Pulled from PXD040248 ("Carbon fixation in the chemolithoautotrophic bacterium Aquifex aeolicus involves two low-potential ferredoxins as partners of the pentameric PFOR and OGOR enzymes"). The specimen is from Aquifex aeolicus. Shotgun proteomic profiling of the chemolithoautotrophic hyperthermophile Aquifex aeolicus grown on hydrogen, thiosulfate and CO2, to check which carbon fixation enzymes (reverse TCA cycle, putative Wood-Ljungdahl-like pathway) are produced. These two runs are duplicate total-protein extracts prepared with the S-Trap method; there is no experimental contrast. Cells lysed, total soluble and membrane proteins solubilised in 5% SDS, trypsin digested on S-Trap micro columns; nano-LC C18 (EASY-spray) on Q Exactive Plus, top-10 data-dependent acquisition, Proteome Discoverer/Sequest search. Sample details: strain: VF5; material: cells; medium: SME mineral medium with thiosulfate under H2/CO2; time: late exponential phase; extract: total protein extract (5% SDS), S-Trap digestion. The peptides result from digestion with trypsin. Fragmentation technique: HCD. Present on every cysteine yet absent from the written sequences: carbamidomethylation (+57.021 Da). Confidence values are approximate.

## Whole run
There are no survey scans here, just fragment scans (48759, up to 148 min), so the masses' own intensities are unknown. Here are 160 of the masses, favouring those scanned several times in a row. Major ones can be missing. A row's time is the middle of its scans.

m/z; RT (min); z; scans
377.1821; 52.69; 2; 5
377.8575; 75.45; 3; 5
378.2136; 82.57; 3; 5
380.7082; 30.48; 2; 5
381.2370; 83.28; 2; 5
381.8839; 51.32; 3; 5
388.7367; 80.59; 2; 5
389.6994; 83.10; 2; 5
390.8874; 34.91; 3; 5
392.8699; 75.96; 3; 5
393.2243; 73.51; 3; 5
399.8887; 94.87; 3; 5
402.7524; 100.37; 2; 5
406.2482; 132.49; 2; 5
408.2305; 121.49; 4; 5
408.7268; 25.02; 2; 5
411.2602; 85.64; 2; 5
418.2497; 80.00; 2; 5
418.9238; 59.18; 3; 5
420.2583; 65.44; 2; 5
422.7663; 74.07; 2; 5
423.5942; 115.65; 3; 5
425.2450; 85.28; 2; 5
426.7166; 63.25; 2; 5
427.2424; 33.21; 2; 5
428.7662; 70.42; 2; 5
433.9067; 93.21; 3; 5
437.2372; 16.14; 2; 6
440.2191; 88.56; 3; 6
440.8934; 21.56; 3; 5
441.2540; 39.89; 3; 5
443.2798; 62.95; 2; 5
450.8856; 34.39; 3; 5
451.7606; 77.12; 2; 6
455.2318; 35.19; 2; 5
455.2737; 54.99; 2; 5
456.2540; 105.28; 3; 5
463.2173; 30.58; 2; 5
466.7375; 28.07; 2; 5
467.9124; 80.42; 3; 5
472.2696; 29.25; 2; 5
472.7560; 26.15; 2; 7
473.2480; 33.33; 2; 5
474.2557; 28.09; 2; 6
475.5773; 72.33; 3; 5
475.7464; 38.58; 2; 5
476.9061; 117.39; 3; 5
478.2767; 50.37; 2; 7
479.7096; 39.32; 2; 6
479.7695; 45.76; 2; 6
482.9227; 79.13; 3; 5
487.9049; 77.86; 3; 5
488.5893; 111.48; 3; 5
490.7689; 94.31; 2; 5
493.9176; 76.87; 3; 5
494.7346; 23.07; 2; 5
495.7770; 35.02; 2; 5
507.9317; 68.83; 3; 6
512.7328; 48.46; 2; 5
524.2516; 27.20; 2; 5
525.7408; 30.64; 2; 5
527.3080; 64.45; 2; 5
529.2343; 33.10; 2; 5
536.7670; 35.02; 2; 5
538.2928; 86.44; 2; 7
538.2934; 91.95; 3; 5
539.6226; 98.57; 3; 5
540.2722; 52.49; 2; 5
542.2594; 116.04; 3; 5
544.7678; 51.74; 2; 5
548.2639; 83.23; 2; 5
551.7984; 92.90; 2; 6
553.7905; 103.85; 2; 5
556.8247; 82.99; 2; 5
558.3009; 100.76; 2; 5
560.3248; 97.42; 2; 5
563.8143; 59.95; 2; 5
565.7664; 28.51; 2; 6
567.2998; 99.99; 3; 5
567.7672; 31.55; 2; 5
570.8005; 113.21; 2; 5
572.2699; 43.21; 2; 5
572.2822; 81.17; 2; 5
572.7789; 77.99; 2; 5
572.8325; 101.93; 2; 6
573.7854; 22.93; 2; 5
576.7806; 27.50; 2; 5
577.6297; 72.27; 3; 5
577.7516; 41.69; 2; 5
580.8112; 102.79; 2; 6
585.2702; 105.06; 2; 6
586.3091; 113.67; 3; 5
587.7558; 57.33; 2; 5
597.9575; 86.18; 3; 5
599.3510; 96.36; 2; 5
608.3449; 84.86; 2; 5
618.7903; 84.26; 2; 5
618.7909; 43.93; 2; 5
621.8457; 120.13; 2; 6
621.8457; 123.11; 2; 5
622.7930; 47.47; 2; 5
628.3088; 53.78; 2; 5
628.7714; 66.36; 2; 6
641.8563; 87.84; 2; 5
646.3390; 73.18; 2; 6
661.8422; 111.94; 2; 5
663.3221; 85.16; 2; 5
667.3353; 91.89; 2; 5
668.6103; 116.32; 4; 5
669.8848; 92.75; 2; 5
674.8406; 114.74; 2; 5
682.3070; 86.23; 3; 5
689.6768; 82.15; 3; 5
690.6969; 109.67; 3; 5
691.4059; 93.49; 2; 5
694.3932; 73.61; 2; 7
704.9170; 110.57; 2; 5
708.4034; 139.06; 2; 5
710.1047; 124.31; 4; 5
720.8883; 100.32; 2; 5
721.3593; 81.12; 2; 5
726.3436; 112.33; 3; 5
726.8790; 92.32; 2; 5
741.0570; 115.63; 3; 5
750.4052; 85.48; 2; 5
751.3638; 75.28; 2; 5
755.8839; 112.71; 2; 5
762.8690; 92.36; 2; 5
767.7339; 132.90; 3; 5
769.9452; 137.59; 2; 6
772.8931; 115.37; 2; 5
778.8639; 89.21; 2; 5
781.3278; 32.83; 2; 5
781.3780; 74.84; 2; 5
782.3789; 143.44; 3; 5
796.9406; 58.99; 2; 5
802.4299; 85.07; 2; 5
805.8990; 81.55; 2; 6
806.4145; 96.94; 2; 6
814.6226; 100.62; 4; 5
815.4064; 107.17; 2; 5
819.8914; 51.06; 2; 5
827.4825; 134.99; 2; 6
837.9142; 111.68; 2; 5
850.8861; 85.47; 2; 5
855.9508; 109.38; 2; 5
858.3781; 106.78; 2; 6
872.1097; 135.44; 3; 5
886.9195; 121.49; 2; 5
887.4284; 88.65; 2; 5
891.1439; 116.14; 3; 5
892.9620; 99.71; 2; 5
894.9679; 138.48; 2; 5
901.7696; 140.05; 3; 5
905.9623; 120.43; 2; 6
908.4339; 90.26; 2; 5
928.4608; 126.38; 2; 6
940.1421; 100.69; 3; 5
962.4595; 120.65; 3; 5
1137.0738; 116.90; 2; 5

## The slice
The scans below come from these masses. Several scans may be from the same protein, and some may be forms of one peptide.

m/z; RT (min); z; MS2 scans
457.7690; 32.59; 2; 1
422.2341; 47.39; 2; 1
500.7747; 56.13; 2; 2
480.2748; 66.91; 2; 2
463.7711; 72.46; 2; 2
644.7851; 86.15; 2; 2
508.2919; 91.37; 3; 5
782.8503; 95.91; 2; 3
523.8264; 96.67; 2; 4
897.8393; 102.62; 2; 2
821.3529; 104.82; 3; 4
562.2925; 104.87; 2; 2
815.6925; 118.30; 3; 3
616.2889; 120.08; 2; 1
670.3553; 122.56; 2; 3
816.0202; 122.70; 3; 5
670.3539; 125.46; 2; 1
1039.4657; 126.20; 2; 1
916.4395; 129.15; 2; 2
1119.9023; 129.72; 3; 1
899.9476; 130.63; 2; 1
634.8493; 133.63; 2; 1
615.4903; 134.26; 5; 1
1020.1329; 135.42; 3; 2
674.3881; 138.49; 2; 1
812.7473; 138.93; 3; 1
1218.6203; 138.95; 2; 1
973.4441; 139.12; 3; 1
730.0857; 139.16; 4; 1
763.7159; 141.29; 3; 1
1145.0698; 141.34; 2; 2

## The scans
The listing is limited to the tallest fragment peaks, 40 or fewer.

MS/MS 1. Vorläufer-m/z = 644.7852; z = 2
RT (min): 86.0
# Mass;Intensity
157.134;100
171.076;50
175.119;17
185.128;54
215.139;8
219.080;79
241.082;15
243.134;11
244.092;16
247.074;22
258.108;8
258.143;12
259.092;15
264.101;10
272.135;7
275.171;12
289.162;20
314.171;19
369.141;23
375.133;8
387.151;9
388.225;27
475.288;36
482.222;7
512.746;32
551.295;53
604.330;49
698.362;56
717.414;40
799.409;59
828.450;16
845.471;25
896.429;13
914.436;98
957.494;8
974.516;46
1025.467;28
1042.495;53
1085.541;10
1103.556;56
Peptide matches:
1. DMQDTFYVNR, probability 0.99
What each peak is:
175.119: y1
219.080: a2
244.092: int(QD)
247.074: b2
272.135: y2-NH3
289.162: y2
375.133: b3
512.746: y8-H2O^2
551.295: y4
698.362: y5
799.409: y6
896.429: y7-H2O
914.436: y7
1025.467: y8-NH3
1042.495: y8
Probable second peptide in the scan: ALEEQIESLQK/2 at m/z 644.34, with b2 185.128, y2 275.171, b3 314.171, y4 475.288, y5 604.330, y6 717.414, y7 845.471, y8 974.516, y9 1103.556

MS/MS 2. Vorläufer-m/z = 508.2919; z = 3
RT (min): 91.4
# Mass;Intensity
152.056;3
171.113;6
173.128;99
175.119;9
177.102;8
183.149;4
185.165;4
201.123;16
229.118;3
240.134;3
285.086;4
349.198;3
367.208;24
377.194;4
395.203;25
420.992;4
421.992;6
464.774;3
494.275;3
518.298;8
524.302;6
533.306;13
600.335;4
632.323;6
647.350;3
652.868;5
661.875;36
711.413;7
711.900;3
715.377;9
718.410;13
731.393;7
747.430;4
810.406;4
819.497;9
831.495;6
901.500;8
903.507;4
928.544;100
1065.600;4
Peptide matches:
1. TVGSLHPITVTLER, probability 0.99
What each peak is:
173.128: a2
175.119: y1
201.123: b2
240.134: b3-H2O
395.203: int(GSLH)
464.774: y8^2
518.298: y4
524.302: y9-H2O^2
533.306: y9^2
600.335: y5-NH3
652.868: y12-H2O^2
661.875: y12^2
711.413: y13^2
718.410: y6
831.495: y7
928.544: y8
1065.600: y9

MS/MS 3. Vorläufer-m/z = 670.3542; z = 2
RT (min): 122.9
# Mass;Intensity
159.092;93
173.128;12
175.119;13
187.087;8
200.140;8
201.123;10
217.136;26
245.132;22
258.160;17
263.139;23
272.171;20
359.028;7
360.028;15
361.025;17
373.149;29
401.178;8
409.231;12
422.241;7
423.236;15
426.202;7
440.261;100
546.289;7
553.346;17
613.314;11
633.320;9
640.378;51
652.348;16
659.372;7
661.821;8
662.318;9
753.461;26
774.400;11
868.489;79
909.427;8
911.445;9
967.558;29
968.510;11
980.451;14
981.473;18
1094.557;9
Peptide matches:
1. GEWVDLSIPPAR, probability 0.99
What each peak is:
159.092: Imm-W
173.128: int(LS-CO)
175.119: y1
201.123: int(LS)
373.149: b3
423.236: y4-NH3
440.261: y4
553.346: y5
640.378: y6
753.461: y7
868.489: y8
967.558: y9
1094.557: b10

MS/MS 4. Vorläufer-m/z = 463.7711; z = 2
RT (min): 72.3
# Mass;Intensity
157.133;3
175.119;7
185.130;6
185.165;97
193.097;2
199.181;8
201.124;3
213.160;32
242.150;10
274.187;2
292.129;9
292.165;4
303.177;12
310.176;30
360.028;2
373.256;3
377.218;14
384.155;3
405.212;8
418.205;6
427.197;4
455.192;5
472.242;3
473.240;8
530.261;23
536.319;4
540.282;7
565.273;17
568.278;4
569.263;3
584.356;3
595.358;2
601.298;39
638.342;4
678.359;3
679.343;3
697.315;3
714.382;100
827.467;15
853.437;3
Peptide matches:
1. VILAGYYK, probability 0.99
What each peak is:
157.133: int(LA-CO)
185.130: int(LA)
185.165: a2
213.160: b2
242.150: int(LAG)
292.129: int(AGY)
292.165: y2-H2O
310.176: y2
384.155: int(GYY)
405.212: int(LAGY)
455.192: int(AGYY)
473.240: y3
530.261: y4
601.298: y5
714.382: y6
827.467: y7
Probable second peptide in the scan: KDEVNQLFDGAR/3 at m/z 464.57, with y1 175.119, y3 303.177, y4 418.205, b4 472.242, y5 565.273, y6 678.359

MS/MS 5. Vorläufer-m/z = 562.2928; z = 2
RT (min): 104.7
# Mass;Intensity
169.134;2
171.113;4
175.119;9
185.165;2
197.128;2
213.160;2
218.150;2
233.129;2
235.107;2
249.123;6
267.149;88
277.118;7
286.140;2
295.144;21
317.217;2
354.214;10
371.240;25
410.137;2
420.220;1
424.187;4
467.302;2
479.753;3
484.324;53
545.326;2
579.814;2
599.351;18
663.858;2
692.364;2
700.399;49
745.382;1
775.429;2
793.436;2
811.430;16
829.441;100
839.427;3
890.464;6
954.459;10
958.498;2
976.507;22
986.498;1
Peptide matches:
1. FFETDLPVR, probability 0.99
What each peak is:
169.134: int(PV-CO)
175.119: y1
197.128: int(PV)
249.123: int(FE-CO)
267.149: a2
277.118: int(FE)
295.144: b2
354.214: y3-NH3
371.240: y3
424.187: b3
467.302: y4-NH3
479.753: y8-H2O^2
484.324: y4
599.351: y5
700.399: y6
811.430: y7-H2O
829.441: y7
958.498: y8-H2O
976.507: y8

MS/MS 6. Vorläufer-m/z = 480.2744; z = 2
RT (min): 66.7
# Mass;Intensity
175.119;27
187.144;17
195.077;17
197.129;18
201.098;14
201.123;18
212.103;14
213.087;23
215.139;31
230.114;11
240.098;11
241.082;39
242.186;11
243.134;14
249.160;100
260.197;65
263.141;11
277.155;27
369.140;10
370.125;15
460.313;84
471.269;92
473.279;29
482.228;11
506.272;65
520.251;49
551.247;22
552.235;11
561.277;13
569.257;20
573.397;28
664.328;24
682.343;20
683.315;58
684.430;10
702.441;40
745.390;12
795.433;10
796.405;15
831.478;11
Peptide matches:
1. QEEISILK, probability 0.99
What each peak is:
201.123: int(IS)
215.139: int(EI-CO)
230.114: a2
240.098: b2-H2O
241.082: b2-NH3
242.186: y2-H2O
243.134: int(EI)
260.197: y2
369.140: b3-H2O
370.125: b3-NH3
460.313: y4
471.269: prec-H2O^2
482.228: b4-H2O
569.257: b5-H2O
573.397: y5
682.343: b6-H2O
684.430: y6-H2O
702.441: y6
796.405: b7-NH3
831.478: y7

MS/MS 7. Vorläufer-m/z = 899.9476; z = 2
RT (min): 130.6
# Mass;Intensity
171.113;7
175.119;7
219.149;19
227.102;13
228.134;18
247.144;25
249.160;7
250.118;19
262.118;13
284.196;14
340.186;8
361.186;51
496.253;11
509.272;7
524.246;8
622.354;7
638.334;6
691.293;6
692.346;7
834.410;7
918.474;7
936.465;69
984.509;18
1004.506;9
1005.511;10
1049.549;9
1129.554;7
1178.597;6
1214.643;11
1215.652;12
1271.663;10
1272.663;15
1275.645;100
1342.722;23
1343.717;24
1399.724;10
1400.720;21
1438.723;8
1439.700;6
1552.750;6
Peptide matches:
1. VFNYPEIPFTESEVK, probability 0.99
What each peak is:
219.149: a2
227.102: int(PE)
247.144: b2
262.118: int(FN)
340.186: int(PEI)
361.186: b3
496.253: a4
524.246: b4
691.293: int(PFTESE)
692.346: y6
936.465: y8
1049.549: y9
1178.597: y10
1275.645: y11
1552.750: y13

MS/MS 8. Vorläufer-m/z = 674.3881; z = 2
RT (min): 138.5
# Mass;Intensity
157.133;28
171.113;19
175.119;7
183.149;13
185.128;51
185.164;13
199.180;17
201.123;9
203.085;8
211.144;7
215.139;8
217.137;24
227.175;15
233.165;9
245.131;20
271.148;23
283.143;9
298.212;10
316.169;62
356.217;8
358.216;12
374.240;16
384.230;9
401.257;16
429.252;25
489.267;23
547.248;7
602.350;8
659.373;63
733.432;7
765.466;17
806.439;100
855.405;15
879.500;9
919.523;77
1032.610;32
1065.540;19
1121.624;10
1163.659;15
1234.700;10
Peptide matches:
1. LAMLLFGIDNIK, probability 0.99
What each peak is:
157.133: a2
171.113: int(GI)
185.128: b2
199.180: int(LL-CO)
203.085: int(AM)
217.137: int(ML-CO)
227.175: int(LL)
245.131: int(ML)
316.169: b3
358.216: int(MLL)
374.240: y3
401.257: a4
429.252: b4
489.267: y4
602.350: y5
659.373: y6
806.439: y7
919.523: y8
1032.610: y9
1163.659: y10

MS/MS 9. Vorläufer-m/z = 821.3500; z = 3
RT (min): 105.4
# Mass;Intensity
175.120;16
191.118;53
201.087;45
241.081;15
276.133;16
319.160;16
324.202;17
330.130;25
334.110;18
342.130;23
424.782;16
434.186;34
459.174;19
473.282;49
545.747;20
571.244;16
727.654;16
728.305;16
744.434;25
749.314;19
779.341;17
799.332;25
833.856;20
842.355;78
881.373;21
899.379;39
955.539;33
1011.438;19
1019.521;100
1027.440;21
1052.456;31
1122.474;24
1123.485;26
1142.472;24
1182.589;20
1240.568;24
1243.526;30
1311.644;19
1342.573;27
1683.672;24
Peptide matches:
1. AFGM[Oxidation]ELNPDEVTDEVNNHN[Deamidated]GDK, probability 0.98
What each peak is:
191.118: a2
276.133: b3
319.160: y3
342.130: int(PDE)
434.186: y4
571.244: y5
779.341: b7
799.332: y7
833.856: y15-NH3^2
842.355: y15^2
881.373: y8-NH3
899.379: y16^2
1011.438: y18-H2O^2
1027.440: y9
1122.474: y20^2
1142.472: y10
1243.526: y11
1342.573: y12

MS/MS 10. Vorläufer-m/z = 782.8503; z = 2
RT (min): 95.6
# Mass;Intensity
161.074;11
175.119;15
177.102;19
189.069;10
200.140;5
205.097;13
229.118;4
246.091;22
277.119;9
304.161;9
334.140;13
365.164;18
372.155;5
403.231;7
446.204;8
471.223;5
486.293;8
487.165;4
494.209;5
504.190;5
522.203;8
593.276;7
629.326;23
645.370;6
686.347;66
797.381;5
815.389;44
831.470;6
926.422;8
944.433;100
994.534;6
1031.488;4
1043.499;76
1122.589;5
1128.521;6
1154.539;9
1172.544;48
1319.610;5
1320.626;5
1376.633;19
Peptide matches:
1. GMGFEVEEGPEVER, probability 0.99
What each peak is:
161.074: a2
175.119: y1
177.102: int(GF-CO)
189.069: b2
205.097: int(GF)
229.118: int(EV)
246.091: b3
277.119: int(FE)
304.161: y2
334.140: int(GFE)
403.231: y3
494.209: a5
504.190: b5-H2O
522.203: b5
629.326: y5
686.347: y6
797.381: y7-H2O
815.389: y7
926.422: y8-H2O
944.433: y8
1043.499: y9
1154.539: y10-H2O
1172.544: y10
1319.610: y11
1376.633: y12
Probable second peptide in the scan: ELAQQYSVGVLNSR/2 at m/z 782.41, with y6 645.370, y8 831.470, y9 994.534, y10 1122.589

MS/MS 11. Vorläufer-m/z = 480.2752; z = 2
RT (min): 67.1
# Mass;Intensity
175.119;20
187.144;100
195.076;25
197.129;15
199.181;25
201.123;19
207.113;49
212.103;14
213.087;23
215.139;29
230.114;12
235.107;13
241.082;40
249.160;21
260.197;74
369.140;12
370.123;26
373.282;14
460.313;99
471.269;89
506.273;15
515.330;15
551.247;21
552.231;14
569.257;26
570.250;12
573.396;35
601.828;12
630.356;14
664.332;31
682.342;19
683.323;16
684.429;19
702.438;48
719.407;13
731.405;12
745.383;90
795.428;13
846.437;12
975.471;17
Same precursor as scan 6 and at about the same time. The peaks in common include that scan's y2, y4, y5 and y6.
Peptide matches:
1. QEEISILK, probability 0.99
What each peak is:
201.123: int(IS)
230.114: a2
241.082: b2-NH3
260.197: y2
369.140: b3-H2O
370.123: b3-NH3
373.282: y3
460.313: y4
471.269: prec-H2O^2
569.257: b5-H2O
573.396: y5
682.342: b6-H2O
683.323: b6-NH3
684.429: y6-H2O
702.438: y6
795.428: b7-H2O

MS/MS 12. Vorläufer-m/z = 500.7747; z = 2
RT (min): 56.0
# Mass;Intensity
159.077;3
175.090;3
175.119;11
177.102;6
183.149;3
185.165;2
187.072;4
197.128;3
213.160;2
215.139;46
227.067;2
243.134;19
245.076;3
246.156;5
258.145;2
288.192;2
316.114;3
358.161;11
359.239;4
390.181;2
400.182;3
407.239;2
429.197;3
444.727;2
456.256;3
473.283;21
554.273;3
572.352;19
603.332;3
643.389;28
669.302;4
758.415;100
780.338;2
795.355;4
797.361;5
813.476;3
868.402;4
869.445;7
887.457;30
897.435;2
Peptide matches:
1. LEDAVNIAR, probability 0.99
What each peak is:
159.077: int(DA-CO)
175.119: y1
187.072: int(DA)
215.139: a2
227.067: int(ED-H2O)
243.134: b2
245.076: int(ED)
246.156: y2
316.114: int(EDA)
358.161: b3
359.239: y3
400.182: int(DAVN)
429.197: b4
456.256: y4-NH3
473.283: y4
572.352: y5
643.389: y6
758.415: y7
869.445: y8-H2O
887.457: y8
Probable second peptide in the scan: MAQDFTMR/2 at m/z 500.22, with y4 554.273, y5 669.302, y6 797.361, y7 868.402

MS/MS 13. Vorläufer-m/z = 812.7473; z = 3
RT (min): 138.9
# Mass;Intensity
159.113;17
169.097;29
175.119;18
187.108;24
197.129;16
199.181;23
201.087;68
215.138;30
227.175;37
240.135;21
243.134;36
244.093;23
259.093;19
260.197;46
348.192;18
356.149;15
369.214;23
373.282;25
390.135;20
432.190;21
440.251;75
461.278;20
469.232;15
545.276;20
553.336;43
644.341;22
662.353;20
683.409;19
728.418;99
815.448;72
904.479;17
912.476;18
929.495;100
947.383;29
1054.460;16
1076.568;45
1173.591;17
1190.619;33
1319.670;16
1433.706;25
Peptide matches:
1. VSASFGILEVNENFNSPEEILK, probability 0.99
What each peak is:
159.113: a2
169.097: b2-H2O
187.108: b2
199.181: int(IL-CO)
215.138: int(LE-CO)
227.175: int(IL)
240.135: b3-H2O
243.134: int(LE)
244.093: int(NE)
259.093: int(EE)
260.197: y2
373.282: y3
469.232: int(PEEI)
644.341: b7-H2O
662.353: b7
728.418: y6
815.448: y7
904.479: b9
912.476: y8-NH3
929.495: y8
1076.568: y9
1173.591: y10-NH3
1190.619: y10
1319.670: y11
1433.706: y12

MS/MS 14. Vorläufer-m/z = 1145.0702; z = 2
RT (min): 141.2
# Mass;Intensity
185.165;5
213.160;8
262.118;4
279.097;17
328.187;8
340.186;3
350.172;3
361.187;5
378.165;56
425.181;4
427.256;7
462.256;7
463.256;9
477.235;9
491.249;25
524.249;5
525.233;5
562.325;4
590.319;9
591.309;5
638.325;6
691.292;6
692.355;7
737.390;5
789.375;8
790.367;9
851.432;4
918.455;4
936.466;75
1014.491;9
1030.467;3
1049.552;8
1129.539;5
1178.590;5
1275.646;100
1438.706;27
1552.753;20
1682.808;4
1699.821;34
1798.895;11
Relative to scan 7, this peptide measures about 490.25 Da heavier. The peaks in common include that scan's y6, y8, y9, y10, y11 and y13. Shifted by that mass: that scan's b2 to 737.390 (b6 here), b3 to 851.432 (b7 here), b4 to 1014.491 (b8 here).
Peptide matches:
1. YDVIVFNYPEIPFTESEVK, probability 0.99
What each peak is:
185.165: int(VI-CO)
213.160: int(VI)
262.118: int(FN)
279.097: b2
328.187: int(DVI)
340.186: int(PEI)
350.172: a3
361.187: int(VFN)
378.165: b3
425.181: int(FNY)
427.256: int(DVIV)
462.256: y4
463.256: a4
491.249: b4
524.249: int(VFNY)
562.325: a5
590.319: b5
638.325: y11^2
691.292: int(PFTESE)
692.355: y6
737.390: b6
851.432: b7
918.455: y8-H2O
936.466: y8
1014.491: b8
1049.552: y9
1178.590: y10
1275.646: y11
1438.706: y12
1552.753: y13
1682.808: y14-NH3
1699.821: y14
1798.895: y15

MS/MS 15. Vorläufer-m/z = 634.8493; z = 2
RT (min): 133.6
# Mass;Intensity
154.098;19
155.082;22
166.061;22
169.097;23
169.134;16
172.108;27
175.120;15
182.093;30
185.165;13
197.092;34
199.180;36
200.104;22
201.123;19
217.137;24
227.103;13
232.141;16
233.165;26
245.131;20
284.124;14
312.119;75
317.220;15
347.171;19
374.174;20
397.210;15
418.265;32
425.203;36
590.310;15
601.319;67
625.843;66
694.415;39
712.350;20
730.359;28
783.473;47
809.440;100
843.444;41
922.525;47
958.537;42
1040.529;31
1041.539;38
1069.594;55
Peptide matches:
1. QAFIDYLTGLK, probability 0.99
What each peak is:
172.108: a2
182.093: b2-H2O
200.104: b2
317.220: y3
347.171: b3
418.265: y4
625.843: prec-H2O^2
694.415: y6
809.440: y7
922.525: y8
1069.594: y9

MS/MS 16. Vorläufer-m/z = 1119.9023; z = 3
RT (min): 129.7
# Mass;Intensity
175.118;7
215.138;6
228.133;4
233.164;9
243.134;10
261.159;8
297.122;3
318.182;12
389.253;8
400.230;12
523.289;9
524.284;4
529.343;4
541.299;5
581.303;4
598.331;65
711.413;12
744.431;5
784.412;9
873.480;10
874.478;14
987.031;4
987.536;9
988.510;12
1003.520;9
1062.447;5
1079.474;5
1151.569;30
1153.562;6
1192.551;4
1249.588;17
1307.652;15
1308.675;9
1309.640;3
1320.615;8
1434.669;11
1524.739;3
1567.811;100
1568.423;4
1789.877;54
Peptide matches: none found

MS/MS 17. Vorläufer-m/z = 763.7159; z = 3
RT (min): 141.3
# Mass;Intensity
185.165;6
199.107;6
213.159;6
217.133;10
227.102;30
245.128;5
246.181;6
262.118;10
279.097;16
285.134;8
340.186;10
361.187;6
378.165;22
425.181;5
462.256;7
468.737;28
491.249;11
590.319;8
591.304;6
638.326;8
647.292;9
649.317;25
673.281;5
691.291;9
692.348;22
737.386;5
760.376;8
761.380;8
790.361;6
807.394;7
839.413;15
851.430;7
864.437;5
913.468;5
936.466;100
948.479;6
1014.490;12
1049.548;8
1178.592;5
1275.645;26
Same neutral mass as scan 14, in a different charge state and at about the same time. The peaks in common include scan 14's b8, y4, y6, y8, y9, y10, y11 and y11^2.
Peptide matches:
1. YDVIVFNYPEIPFTESEVK, probability 0.99
What each peak is:
185.165: int(VI-CO)
199.107: int(PE-CO)
213.159: int(VI)
217.133: int(PF-CO)
227.102: int(PE)
245.128: int(PF)
246.181: y2
262.118: int(FN)
279.097: b2
340.186: int(PEI)
361.187: int(VFN)
378.165: b3
425.181: int(FNY)
462.256: y4
468.737: y8^2
491.249: b4
590.319: b5
638.326: y11^2
691.291: int(PFTESE)
692.348: y6
737.386: b6
839.413: y7
851.430: b7
936.466: y8
1014.490: b8
1049.548: y9
1178.592: y10
1275.645: y11

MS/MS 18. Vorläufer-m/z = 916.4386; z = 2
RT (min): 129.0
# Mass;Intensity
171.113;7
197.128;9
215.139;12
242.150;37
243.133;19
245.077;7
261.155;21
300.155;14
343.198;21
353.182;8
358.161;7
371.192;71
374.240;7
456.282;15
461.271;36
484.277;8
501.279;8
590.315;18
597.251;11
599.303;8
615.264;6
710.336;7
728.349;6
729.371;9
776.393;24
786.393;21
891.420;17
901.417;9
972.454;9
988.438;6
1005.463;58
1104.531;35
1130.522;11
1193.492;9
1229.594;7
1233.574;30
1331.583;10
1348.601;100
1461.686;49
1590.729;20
Peptide matches:
1. AGIEIDEVNDWESLNK, probability 0.99
What each peak is:
171.113: int(GI)
215.139: int(IE-CO)
242.150: b3
243.133: int(IE)
245.077: int(DE)
261.155: y2
300.155: int(GIE)
343.198: a4
353.182: b4-H2O
358.161: int(EID)
371.192: b4
374.240: y3
456.282: a5
461.271: y4
484.277: b5
590.315: y5
599.303: b6
710.336: b7-H2O
728.349: b7
776.393: y6
891.420: y7
988.438: y8-NH3
1005.463: y8
1104.531: y9
1233.574: y10
1331.583: y11-NH3
1348.601: y11
1461.686: y12
1590.729: y13

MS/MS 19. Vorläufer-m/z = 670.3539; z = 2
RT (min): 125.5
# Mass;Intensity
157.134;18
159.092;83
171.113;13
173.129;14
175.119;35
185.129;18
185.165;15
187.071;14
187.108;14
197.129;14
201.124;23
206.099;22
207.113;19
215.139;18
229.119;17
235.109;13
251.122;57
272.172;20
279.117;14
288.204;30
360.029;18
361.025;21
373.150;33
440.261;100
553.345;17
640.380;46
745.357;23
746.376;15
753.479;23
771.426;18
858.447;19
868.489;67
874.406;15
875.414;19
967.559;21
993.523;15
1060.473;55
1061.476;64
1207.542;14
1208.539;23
Same precursor as scan 3, but 3 min later. The peaks in common include that scan's b3, y1, y4, y5, y6, y8 and y9.
Peptide matches:
1. GEWVDLSIPPAR, probability 0.99
What each peak is:
159.092: Imm-W
175.119: y1
187.071: b2
373.150: b3
440.261: y4
553.345: y5
640.380: y6
868.489: y8
967.559: y9

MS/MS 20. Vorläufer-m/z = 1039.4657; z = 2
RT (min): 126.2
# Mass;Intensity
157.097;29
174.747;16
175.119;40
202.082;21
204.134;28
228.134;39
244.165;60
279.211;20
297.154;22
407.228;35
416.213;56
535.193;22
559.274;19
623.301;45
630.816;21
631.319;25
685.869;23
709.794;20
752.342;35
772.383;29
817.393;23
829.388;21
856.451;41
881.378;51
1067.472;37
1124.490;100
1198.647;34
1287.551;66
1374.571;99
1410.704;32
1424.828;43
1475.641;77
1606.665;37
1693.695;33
Peptide matches:
1. GVINSMTSYGWEESEYPK via the M+1 peak, probability 0.99
What each peak is:
157.097: b2
202.082: int(NS)
228.134: int(IN)
244.165: y2
407.228: y3
623.301: y5
752.342: y6
881.378: y7
1067.472: y8
1124.490: y9
1287.551: y10
1374.571: y11
1475.641: y12
1606.665: y13
1693.695: y14

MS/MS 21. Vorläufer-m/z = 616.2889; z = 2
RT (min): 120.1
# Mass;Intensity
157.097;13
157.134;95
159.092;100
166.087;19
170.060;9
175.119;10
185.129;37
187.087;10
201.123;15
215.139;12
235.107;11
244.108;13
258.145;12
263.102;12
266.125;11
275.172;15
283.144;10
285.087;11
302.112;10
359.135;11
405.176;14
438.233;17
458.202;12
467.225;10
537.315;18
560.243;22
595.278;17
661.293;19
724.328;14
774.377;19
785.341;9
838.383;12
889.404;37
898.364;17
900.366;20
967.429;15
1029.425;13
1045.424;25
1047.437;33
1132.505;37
Peptide matches:
1. VGWDITHQEF, probability 0.99
What each peak is:
157.097: b2
159.092: Imm-W
166.087: y1
359.135: int(GWD)
405.176: y3-H2O
458.202: b4
467.225: int(DITH)
560.243: y4
661.293: y5
774.377: y6
889.404: y7
1132.505: y9

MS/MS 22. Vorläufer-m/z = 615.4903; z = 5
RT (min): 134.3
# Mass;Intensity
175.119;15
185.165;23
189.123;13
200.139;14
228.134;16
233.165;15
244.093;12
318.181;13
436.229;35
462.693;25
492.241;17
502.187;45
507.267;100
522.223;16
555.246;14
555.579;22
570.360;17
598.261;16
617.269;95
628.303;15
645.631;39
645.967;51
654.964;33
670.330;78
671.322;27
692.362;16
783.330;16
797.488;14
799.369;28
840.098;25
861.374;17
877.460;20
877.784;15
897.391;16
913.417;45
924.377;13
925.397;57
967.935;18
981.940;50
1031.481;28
Peptide matches:
1. RDDDPTHSPMFHQVEGLVVNEYANFR, probability 0.99
What each peak is:
175.119: y1
200.139: int(QV-CO)
228.134: int(QV)
244.093: int(NE)
436.229: y3
462.693: b8^2
502.187: b4
507.267: y4
522.223: b13^3
555.246: b14^3
555.579: b14^3 M+1
598.261: b15^3
617.269: b16^3
654.964: b17^3
670.330: y5
799.369: y6
913.417: y7
924.377: b8
925.397: b16^2
981.940: b17^2
1031.481: b18^2

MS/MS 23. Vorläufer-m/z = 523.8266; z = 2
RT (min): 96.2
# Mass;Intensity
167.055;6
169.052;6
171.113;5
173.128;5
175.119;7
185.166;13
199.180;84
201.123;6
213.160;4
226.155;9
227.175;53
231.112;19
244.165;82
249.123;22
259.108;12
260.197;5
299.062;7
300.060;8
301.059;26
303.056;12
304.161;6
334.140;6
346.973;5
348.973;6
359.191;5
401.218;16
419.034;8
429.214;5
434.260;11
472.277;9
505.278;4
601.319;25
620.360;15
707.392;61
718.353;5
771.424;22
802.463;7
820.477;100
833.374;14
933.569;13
Peptide matches:
1. LLLSSVSSLK, probability 0.99
What each peak is:
173.128: int(LS-CO)
199.180: a2
201.123: int(LS)
227.175: b2
260.197: y2
434.260: y4
620.360: y6
707.392: y7
802.463: y8-H2O
820.477: y8
933.569: y9
Probable second peptide in the scan: EFGIEIDPK/2 at m/z 524.27, with y2 244.165, b3 334.140, y3 359.191, y4 472.277, y5 601.319, y7 771.424

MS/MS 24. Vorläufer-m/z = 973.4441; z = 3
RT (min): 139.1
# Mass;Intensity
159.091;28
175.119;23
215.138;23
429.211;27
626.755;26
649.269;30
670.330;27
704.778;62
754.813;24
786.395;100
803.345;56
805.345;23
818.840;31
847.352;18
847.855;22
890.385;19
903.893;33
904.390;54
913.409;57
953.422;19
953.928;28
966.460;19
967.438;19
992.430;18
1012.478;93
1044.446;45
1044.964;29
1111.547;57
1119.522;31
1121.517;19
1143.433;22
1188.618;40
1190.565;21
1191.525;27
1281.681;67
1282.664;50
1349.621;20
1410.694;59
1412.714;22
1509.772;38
Peptide matches:
1. DDDPTHSPMFHQVEGLVVNEYANFR via the M+1 peak, probability 0.90
What each peak is:
175.119: y1
670.330: y5
704.778: b12^2
818.840: b14^2
847.352: b15^2
847.855: b15^2 M+1
903.893: b16^2
904.390: b16^2 M+1
913.409: y7
953.422: b17^2
953.928: b17^2 M+1
967.438: prec-NH3^3
1012.478: y8
1111.547: y9
1143.433: b10
1281.681: y11
1410.694: y12
1509.772: y13

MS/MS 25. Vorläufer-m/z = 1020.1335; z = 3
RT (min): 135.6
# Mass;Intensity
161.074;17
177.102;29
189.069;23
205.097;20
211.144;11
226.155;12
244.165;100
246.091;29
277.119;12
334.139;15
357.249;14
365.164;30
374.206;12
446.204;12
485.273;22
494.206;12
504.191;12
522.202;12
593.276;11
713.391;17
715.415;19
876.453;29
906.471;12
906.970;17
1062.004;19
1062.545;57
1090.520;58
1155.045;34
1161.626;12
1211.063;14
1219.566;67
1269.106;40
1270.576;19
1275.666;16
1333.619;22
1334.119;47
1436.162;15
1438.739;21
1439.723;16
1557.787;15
Compared with scan 10, the neutral mass is about 1493.69 Da heavier. Recurring here: scan 10's b2, b3 and b5.
Peptide matches:
1. GMGFEVEEGPEVEREEYNFDMLNIPK, probability 0.90
What each peak is:
161.074: a2
177.102: int(GF-CO)
189.069: b2
205.097: int(GF)
211.144: int(IP)
226.155: y2-H2O
244.165: y2
246.091: b3
277.119: int(FE)
334.139: int(GFE)
357.249: y3
494.206: a5
504.191: b5-H2O
522.202: b5
715.415: y6
1062.004: y17^2
1090.520: y18^2
1155.045: y19^2
1219.566: y20^2
1269.106: y21^2
1333.619: y22^2
1334.119: y22^2 M+1

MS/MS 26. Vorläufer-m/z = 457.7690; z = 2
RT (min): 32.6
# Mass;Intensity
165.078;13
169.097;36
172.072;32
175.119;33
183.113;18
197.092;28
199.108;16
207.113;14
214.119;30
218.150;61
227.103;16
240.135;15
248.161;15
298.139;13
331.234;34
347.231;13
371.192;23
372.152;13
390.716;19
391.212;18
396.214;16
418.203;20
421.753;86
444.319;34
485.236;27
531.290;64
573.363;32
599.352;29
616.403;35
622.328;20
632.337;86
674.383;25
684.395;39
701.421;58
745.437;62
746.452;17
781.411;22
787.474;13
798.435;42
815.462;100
Peptide matches:
1. VNQELIAK, probability 0.99
What each peak is:
197.092: b2-NH3
214.119: b2
218.150: y2
331.234: y3
371.192: int(QEL)
372.152: int(NQE)
444.319: y4
485.236: int(NQEL)
573.363: y5
684.395: y6-NH3
701.421: y6
798.435: y7-NH3
815.462: y7

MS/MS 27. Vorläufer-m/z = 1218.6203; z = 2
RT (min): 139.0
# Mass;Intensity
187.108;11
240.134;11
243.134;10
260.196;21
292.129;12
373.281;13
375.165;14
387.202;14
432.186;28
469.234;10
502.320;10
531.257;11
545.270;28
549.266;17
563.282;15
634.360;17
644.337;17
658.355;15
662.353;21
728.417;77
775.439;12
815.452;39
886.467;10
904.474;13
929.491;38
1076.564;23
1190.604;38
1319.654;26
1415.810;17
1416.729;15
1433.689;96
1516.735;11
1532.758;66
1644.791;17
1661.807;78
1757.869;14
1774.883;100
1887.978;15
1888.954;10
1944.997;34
Same neutral mass as scan 13, in a different charge state and at about the same time. Recurring here: scan 13's y3, y6, y7, y8, y9, y10, y11 and y12.
Peptide matches:
1. VSASFGILEVNENFNSPEEILK, probability 0.99
What each peak is:
187.108: b2
240.134: b3-H2O
243.134: int(LE)
260.196: y2
292.129: int(SFG)
373.281: y3
502.320: y4
531.257: b6-H2O
549.266: b6
634.360: a7
644.337: b7-H2O
662.353: b7
728.417: y6
775.439: b8
815.452: y7
886.467: b9-H2O
904.474: b9
929.491: y8
1076.564: y9
1190.604: y10
1319.654: y11
1433.689: y12
1532.758: y13
1644.791: y14-NH3
1661.807: y14
1757.869: y15-NH3
1774.883: y15
1887.978: y16
1944.997: y17

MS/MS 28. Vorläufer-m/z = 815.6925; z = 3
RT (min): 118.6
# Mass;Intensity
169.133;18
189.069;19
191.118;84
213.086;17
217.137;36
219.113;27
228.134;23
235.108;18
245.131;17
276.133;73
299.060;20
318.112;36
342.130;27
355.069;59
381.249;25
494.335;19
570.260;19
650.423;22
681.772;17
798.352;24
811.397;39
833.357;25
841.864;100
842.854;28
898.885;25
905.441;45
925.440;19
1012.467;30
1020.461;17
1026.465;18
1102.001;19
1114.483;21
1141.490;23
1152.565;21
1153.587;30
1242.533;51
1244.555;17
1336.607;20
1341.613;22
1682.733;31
Peptide matches:
1. AFGMELNPDEVTDEVNNHNGDK, probability 0.90
What each peak is:
189.069: int(GM)
191.118: a2
213.086: int(PD)
219.113: b2
228.134: int(LN)
276.133: b3
318.112: int(GME)
342.130: int(PDE)
570.260: y5
798.352: y7
833.357: y15-NH3^2
841.864: y15^2
898.885: y16^2
1026.465: y9
1141.490: y10
1242.533: y11
1341.613: y12
1682.733: y15

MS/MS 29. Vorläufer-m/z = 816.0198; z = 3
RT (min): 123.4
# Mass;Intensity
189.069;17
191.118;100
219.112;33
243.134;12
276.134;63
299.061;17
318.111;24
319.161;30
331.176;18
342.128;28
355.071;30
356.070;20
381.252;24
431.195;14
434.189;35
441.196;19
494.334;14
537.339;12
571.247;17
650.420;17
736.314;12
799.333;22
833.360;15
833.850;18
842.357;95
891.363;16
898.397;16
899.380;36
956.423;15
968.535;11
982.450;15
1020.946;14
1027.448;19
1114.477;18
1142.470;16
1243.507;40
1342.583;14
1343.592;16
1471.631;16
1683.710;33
Compared with scan 28, this peptide measures about 0.98 Da heavier. Recurring here: scan 28's b2 and b3. Shifted by that mass: that scan's y5 to 571.247, y7 to 799.333, y9 to 1027.448, y10 to 1142.470, y11 to 1243.507.
Peptide matches:
1. AFGMELNPDEVTDEVNNHN[Deamidated]GDK, probability 0.98
What each peak is:
189.069: int(GM)
191.118: a2
219.112: b2
243.134: int(EL)
276.134: b3
318.111: int(GME)
319.161: y3
342.128: int(PDE)
431.195: int(GMEL)
434.189: y4
441.196: int(PDEV)
571.247: y5
736.314: y13^2
799.333: y7
833.360: y15-H2O^2
833.850: y15-NH3^2
842.357: y15^2
898.397: y8
899.380: y16^2
1027.448: y9
1114.477: y20^2
1142.470: y10
1243.507: y11
1342.583: y12
1343.592: y12 M+1
1471.631: y13
1683.710: y15

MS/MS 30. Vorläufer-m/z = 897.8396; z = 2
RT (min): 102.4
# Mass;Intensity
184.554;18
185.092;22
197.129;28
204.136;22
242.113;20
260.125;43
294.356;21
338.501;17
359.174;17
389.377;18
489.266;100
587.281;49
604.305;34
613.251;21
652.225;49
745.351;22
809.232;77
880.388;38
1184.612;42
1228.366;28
Peptide matches: not identified

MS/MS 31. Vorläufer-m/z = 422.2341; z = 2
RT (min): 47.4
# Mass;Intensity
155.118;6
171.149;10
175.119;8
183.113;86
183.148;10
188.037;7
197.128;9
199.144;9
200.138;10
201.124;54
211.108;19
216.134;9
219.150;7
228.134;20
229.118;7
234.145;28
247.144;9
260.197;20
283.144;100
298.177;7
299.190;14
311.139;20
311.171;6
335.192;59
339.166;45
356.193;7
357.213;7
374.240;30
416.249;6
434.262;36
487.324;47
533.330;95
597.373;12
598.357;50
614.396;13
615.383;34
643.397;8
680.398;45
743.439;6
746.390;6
Peptide matches:
1. YFVVTSK, probability 0.99
What each peak is:
171.149: int(VV-CO)
183.113: int(VT-H2O)
199.144: int(VV)
201.124: int(VT)
216.134: y2-H2O
219.150: int(FV-CO)
234.145: y2
247.144: int(FV)
283.144: a2
311.139: b2
335.192: y3
416.249: y4-H2O
434.262: y4
533.330: y5
680.398: y6

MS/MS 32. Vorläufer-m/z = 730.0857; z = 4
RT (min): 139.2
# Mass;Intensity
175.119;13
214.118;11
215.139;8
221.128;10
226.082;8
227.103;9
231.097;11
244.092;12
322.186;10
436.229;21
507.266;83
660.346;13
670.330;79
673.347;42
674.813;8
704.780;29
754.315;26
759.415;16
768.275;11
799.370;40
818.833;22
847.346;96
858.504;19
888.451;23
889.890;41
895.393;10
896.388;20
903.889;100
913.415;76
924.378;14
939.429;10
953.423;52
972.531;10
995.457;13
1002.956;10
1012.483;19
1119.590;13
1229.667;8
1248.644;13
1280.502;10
Against scan 22, the neutral mass is about 156.10 Da lighter. Recurring here: that scan's y1, y3, y4, y5, y6 and y7. Shifted by that mass, divided by the ion's charge: that scan's b8 to 768.275 (b7 here), b16^2 to 847.346 (b15^2 here), b17^2 to 903.889 (b16^2 here), b18^2 to 953.423 (b17^2 here).
Peptide matches:
1. DDDPTHSPMFHQVEGLVVNEYANFR, probability 0.99
What each peak is:
175.119: y1
214.118: int(VN)
226.082: int(NE-H2O)
244.092: int(NE)
322.186: y2
436.229: y3
507.266: y4
670.330: y5
704.780: b12^2
754.315: b13^2
768.275: b7
799.370: y6
818.833: b14^2
847.346: b15^2
896.388: y7-NH3
903.889: b16^2
913.415: y7
953.423: b17^2
995.457: y8-NH3
1002.956: b18^2
1012.483: y8
1280.502: b11

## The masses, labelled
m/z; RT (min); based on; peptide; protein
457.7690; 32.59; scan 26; VNQELIAK; diguanylate cyclase (O66912)
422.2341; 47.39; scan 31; YFVVTSK; aq_1776
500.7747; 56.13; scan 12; LEDAVNIAR; diguanylate cyclase (O66912)
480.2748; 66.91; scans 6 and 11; QEEISILK; diguanylate cyclase (O66912)
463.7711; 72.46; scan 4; VILAGYYK; aq_1776
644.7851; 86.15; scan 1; DMQDTFYVNR; pheS
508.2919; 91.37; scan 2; TVGSLHPITVTLER; pheS
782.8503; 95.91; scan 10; GMGFEVEEGPEVER; pheS
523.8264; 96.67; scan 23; LLLSSVSSLK; pheS
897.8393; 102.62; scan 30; not assigned; -
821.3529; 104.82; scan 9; AFGM[Oxidation]ELNPDEVTDEVNNHN[Deamidated]GDK; aq_1776
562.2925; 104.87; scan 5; FFETDLPVR; pheS
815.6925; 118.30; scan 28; AFGMELNPDEVTDEVNNHNGDK; aq_1776
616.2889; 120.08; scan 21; VGWDITHQEF; aq_1776
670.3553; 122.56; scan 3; GEWVDLSIPPAR; pheS
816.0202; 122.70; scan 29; AFGMELNPDEVTDEVNNHN[Deamidated]GDK; aq_1776
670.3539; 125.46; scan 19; GEWVDLSIPPAR; pheS
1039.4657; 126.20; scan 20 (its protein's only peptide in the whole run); GVINSMTSYGWEESEYPK via the M+1 peak; Glycosyl transferase family 1 domain-containing protein (O67173) (rests on one peptide)
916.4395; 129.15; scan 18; AGIEIDEVNDWESLNK; aq_1776
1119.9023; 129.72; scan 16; not assigned; -
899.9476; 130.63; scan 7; VFNYPEIPFTESEVK; aq_1776
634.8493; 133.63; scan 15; QAFIDYLTGLK; diguanylate cyclase (O66912)
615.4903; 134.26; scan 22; RDDDPTHSPMFHQVEGLVVNEYANFR; pheS
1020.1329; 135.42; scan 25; GMGFEVEEGPEVEREEYNFDMLNIPK; pheS
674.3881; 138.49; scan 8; LAMLLFGIDNIK; pheS
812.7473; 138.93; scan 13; VSASFGILEVNENFNSPEEILK; diguanylate cyclase (O66912)
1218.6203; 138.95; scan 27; VSASFGILEVNENFNSPEEILK; diguanylate cyclase (O66912)
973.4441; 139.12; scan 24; DDDPTHSPMFHQVEGLVVNEYANFR via the M+1 peak; pheS
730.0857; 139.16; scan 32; DDDPTHSPMFHQVEGLVVNEYANFR; pheS
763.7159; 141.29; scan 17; YDVIVFNYPEIPFTESEVK; aq_1776
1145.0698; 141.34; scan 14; YDVIVFNYPEIPFTESEVK; aq_1776

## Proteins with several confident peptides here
- Scans 1, 2, 3, 5, 8, 10, 19, 22, 23, 24, 25 and 32: 10 peptides of Phenylalanine--tRNA ligase alpha subunit (pheS, O67087). These scans cover residues 13-22, 89-114, 121-146, 152-161, 196-221, 234-242 and 313-324 of its 338 residues.
- Scans 4, 7, 9, 14, 17, 18, 21, 28, 29 and 31: 7 peptides of Uncharacterized protein aq_1776 (aq_1776, O67652). These scans cover residues 5-14, 32-66, 79-86 and 101-129 of its 236 residues.
- Scans 6, 11, 12, 13, 15, 26 and 27: 5 peptides of diguanylate cyclase (aq_689, O66912). These scans cover residues 129-136, 148-155, 176-186, 269-277 and 297-318 of its 336 residues.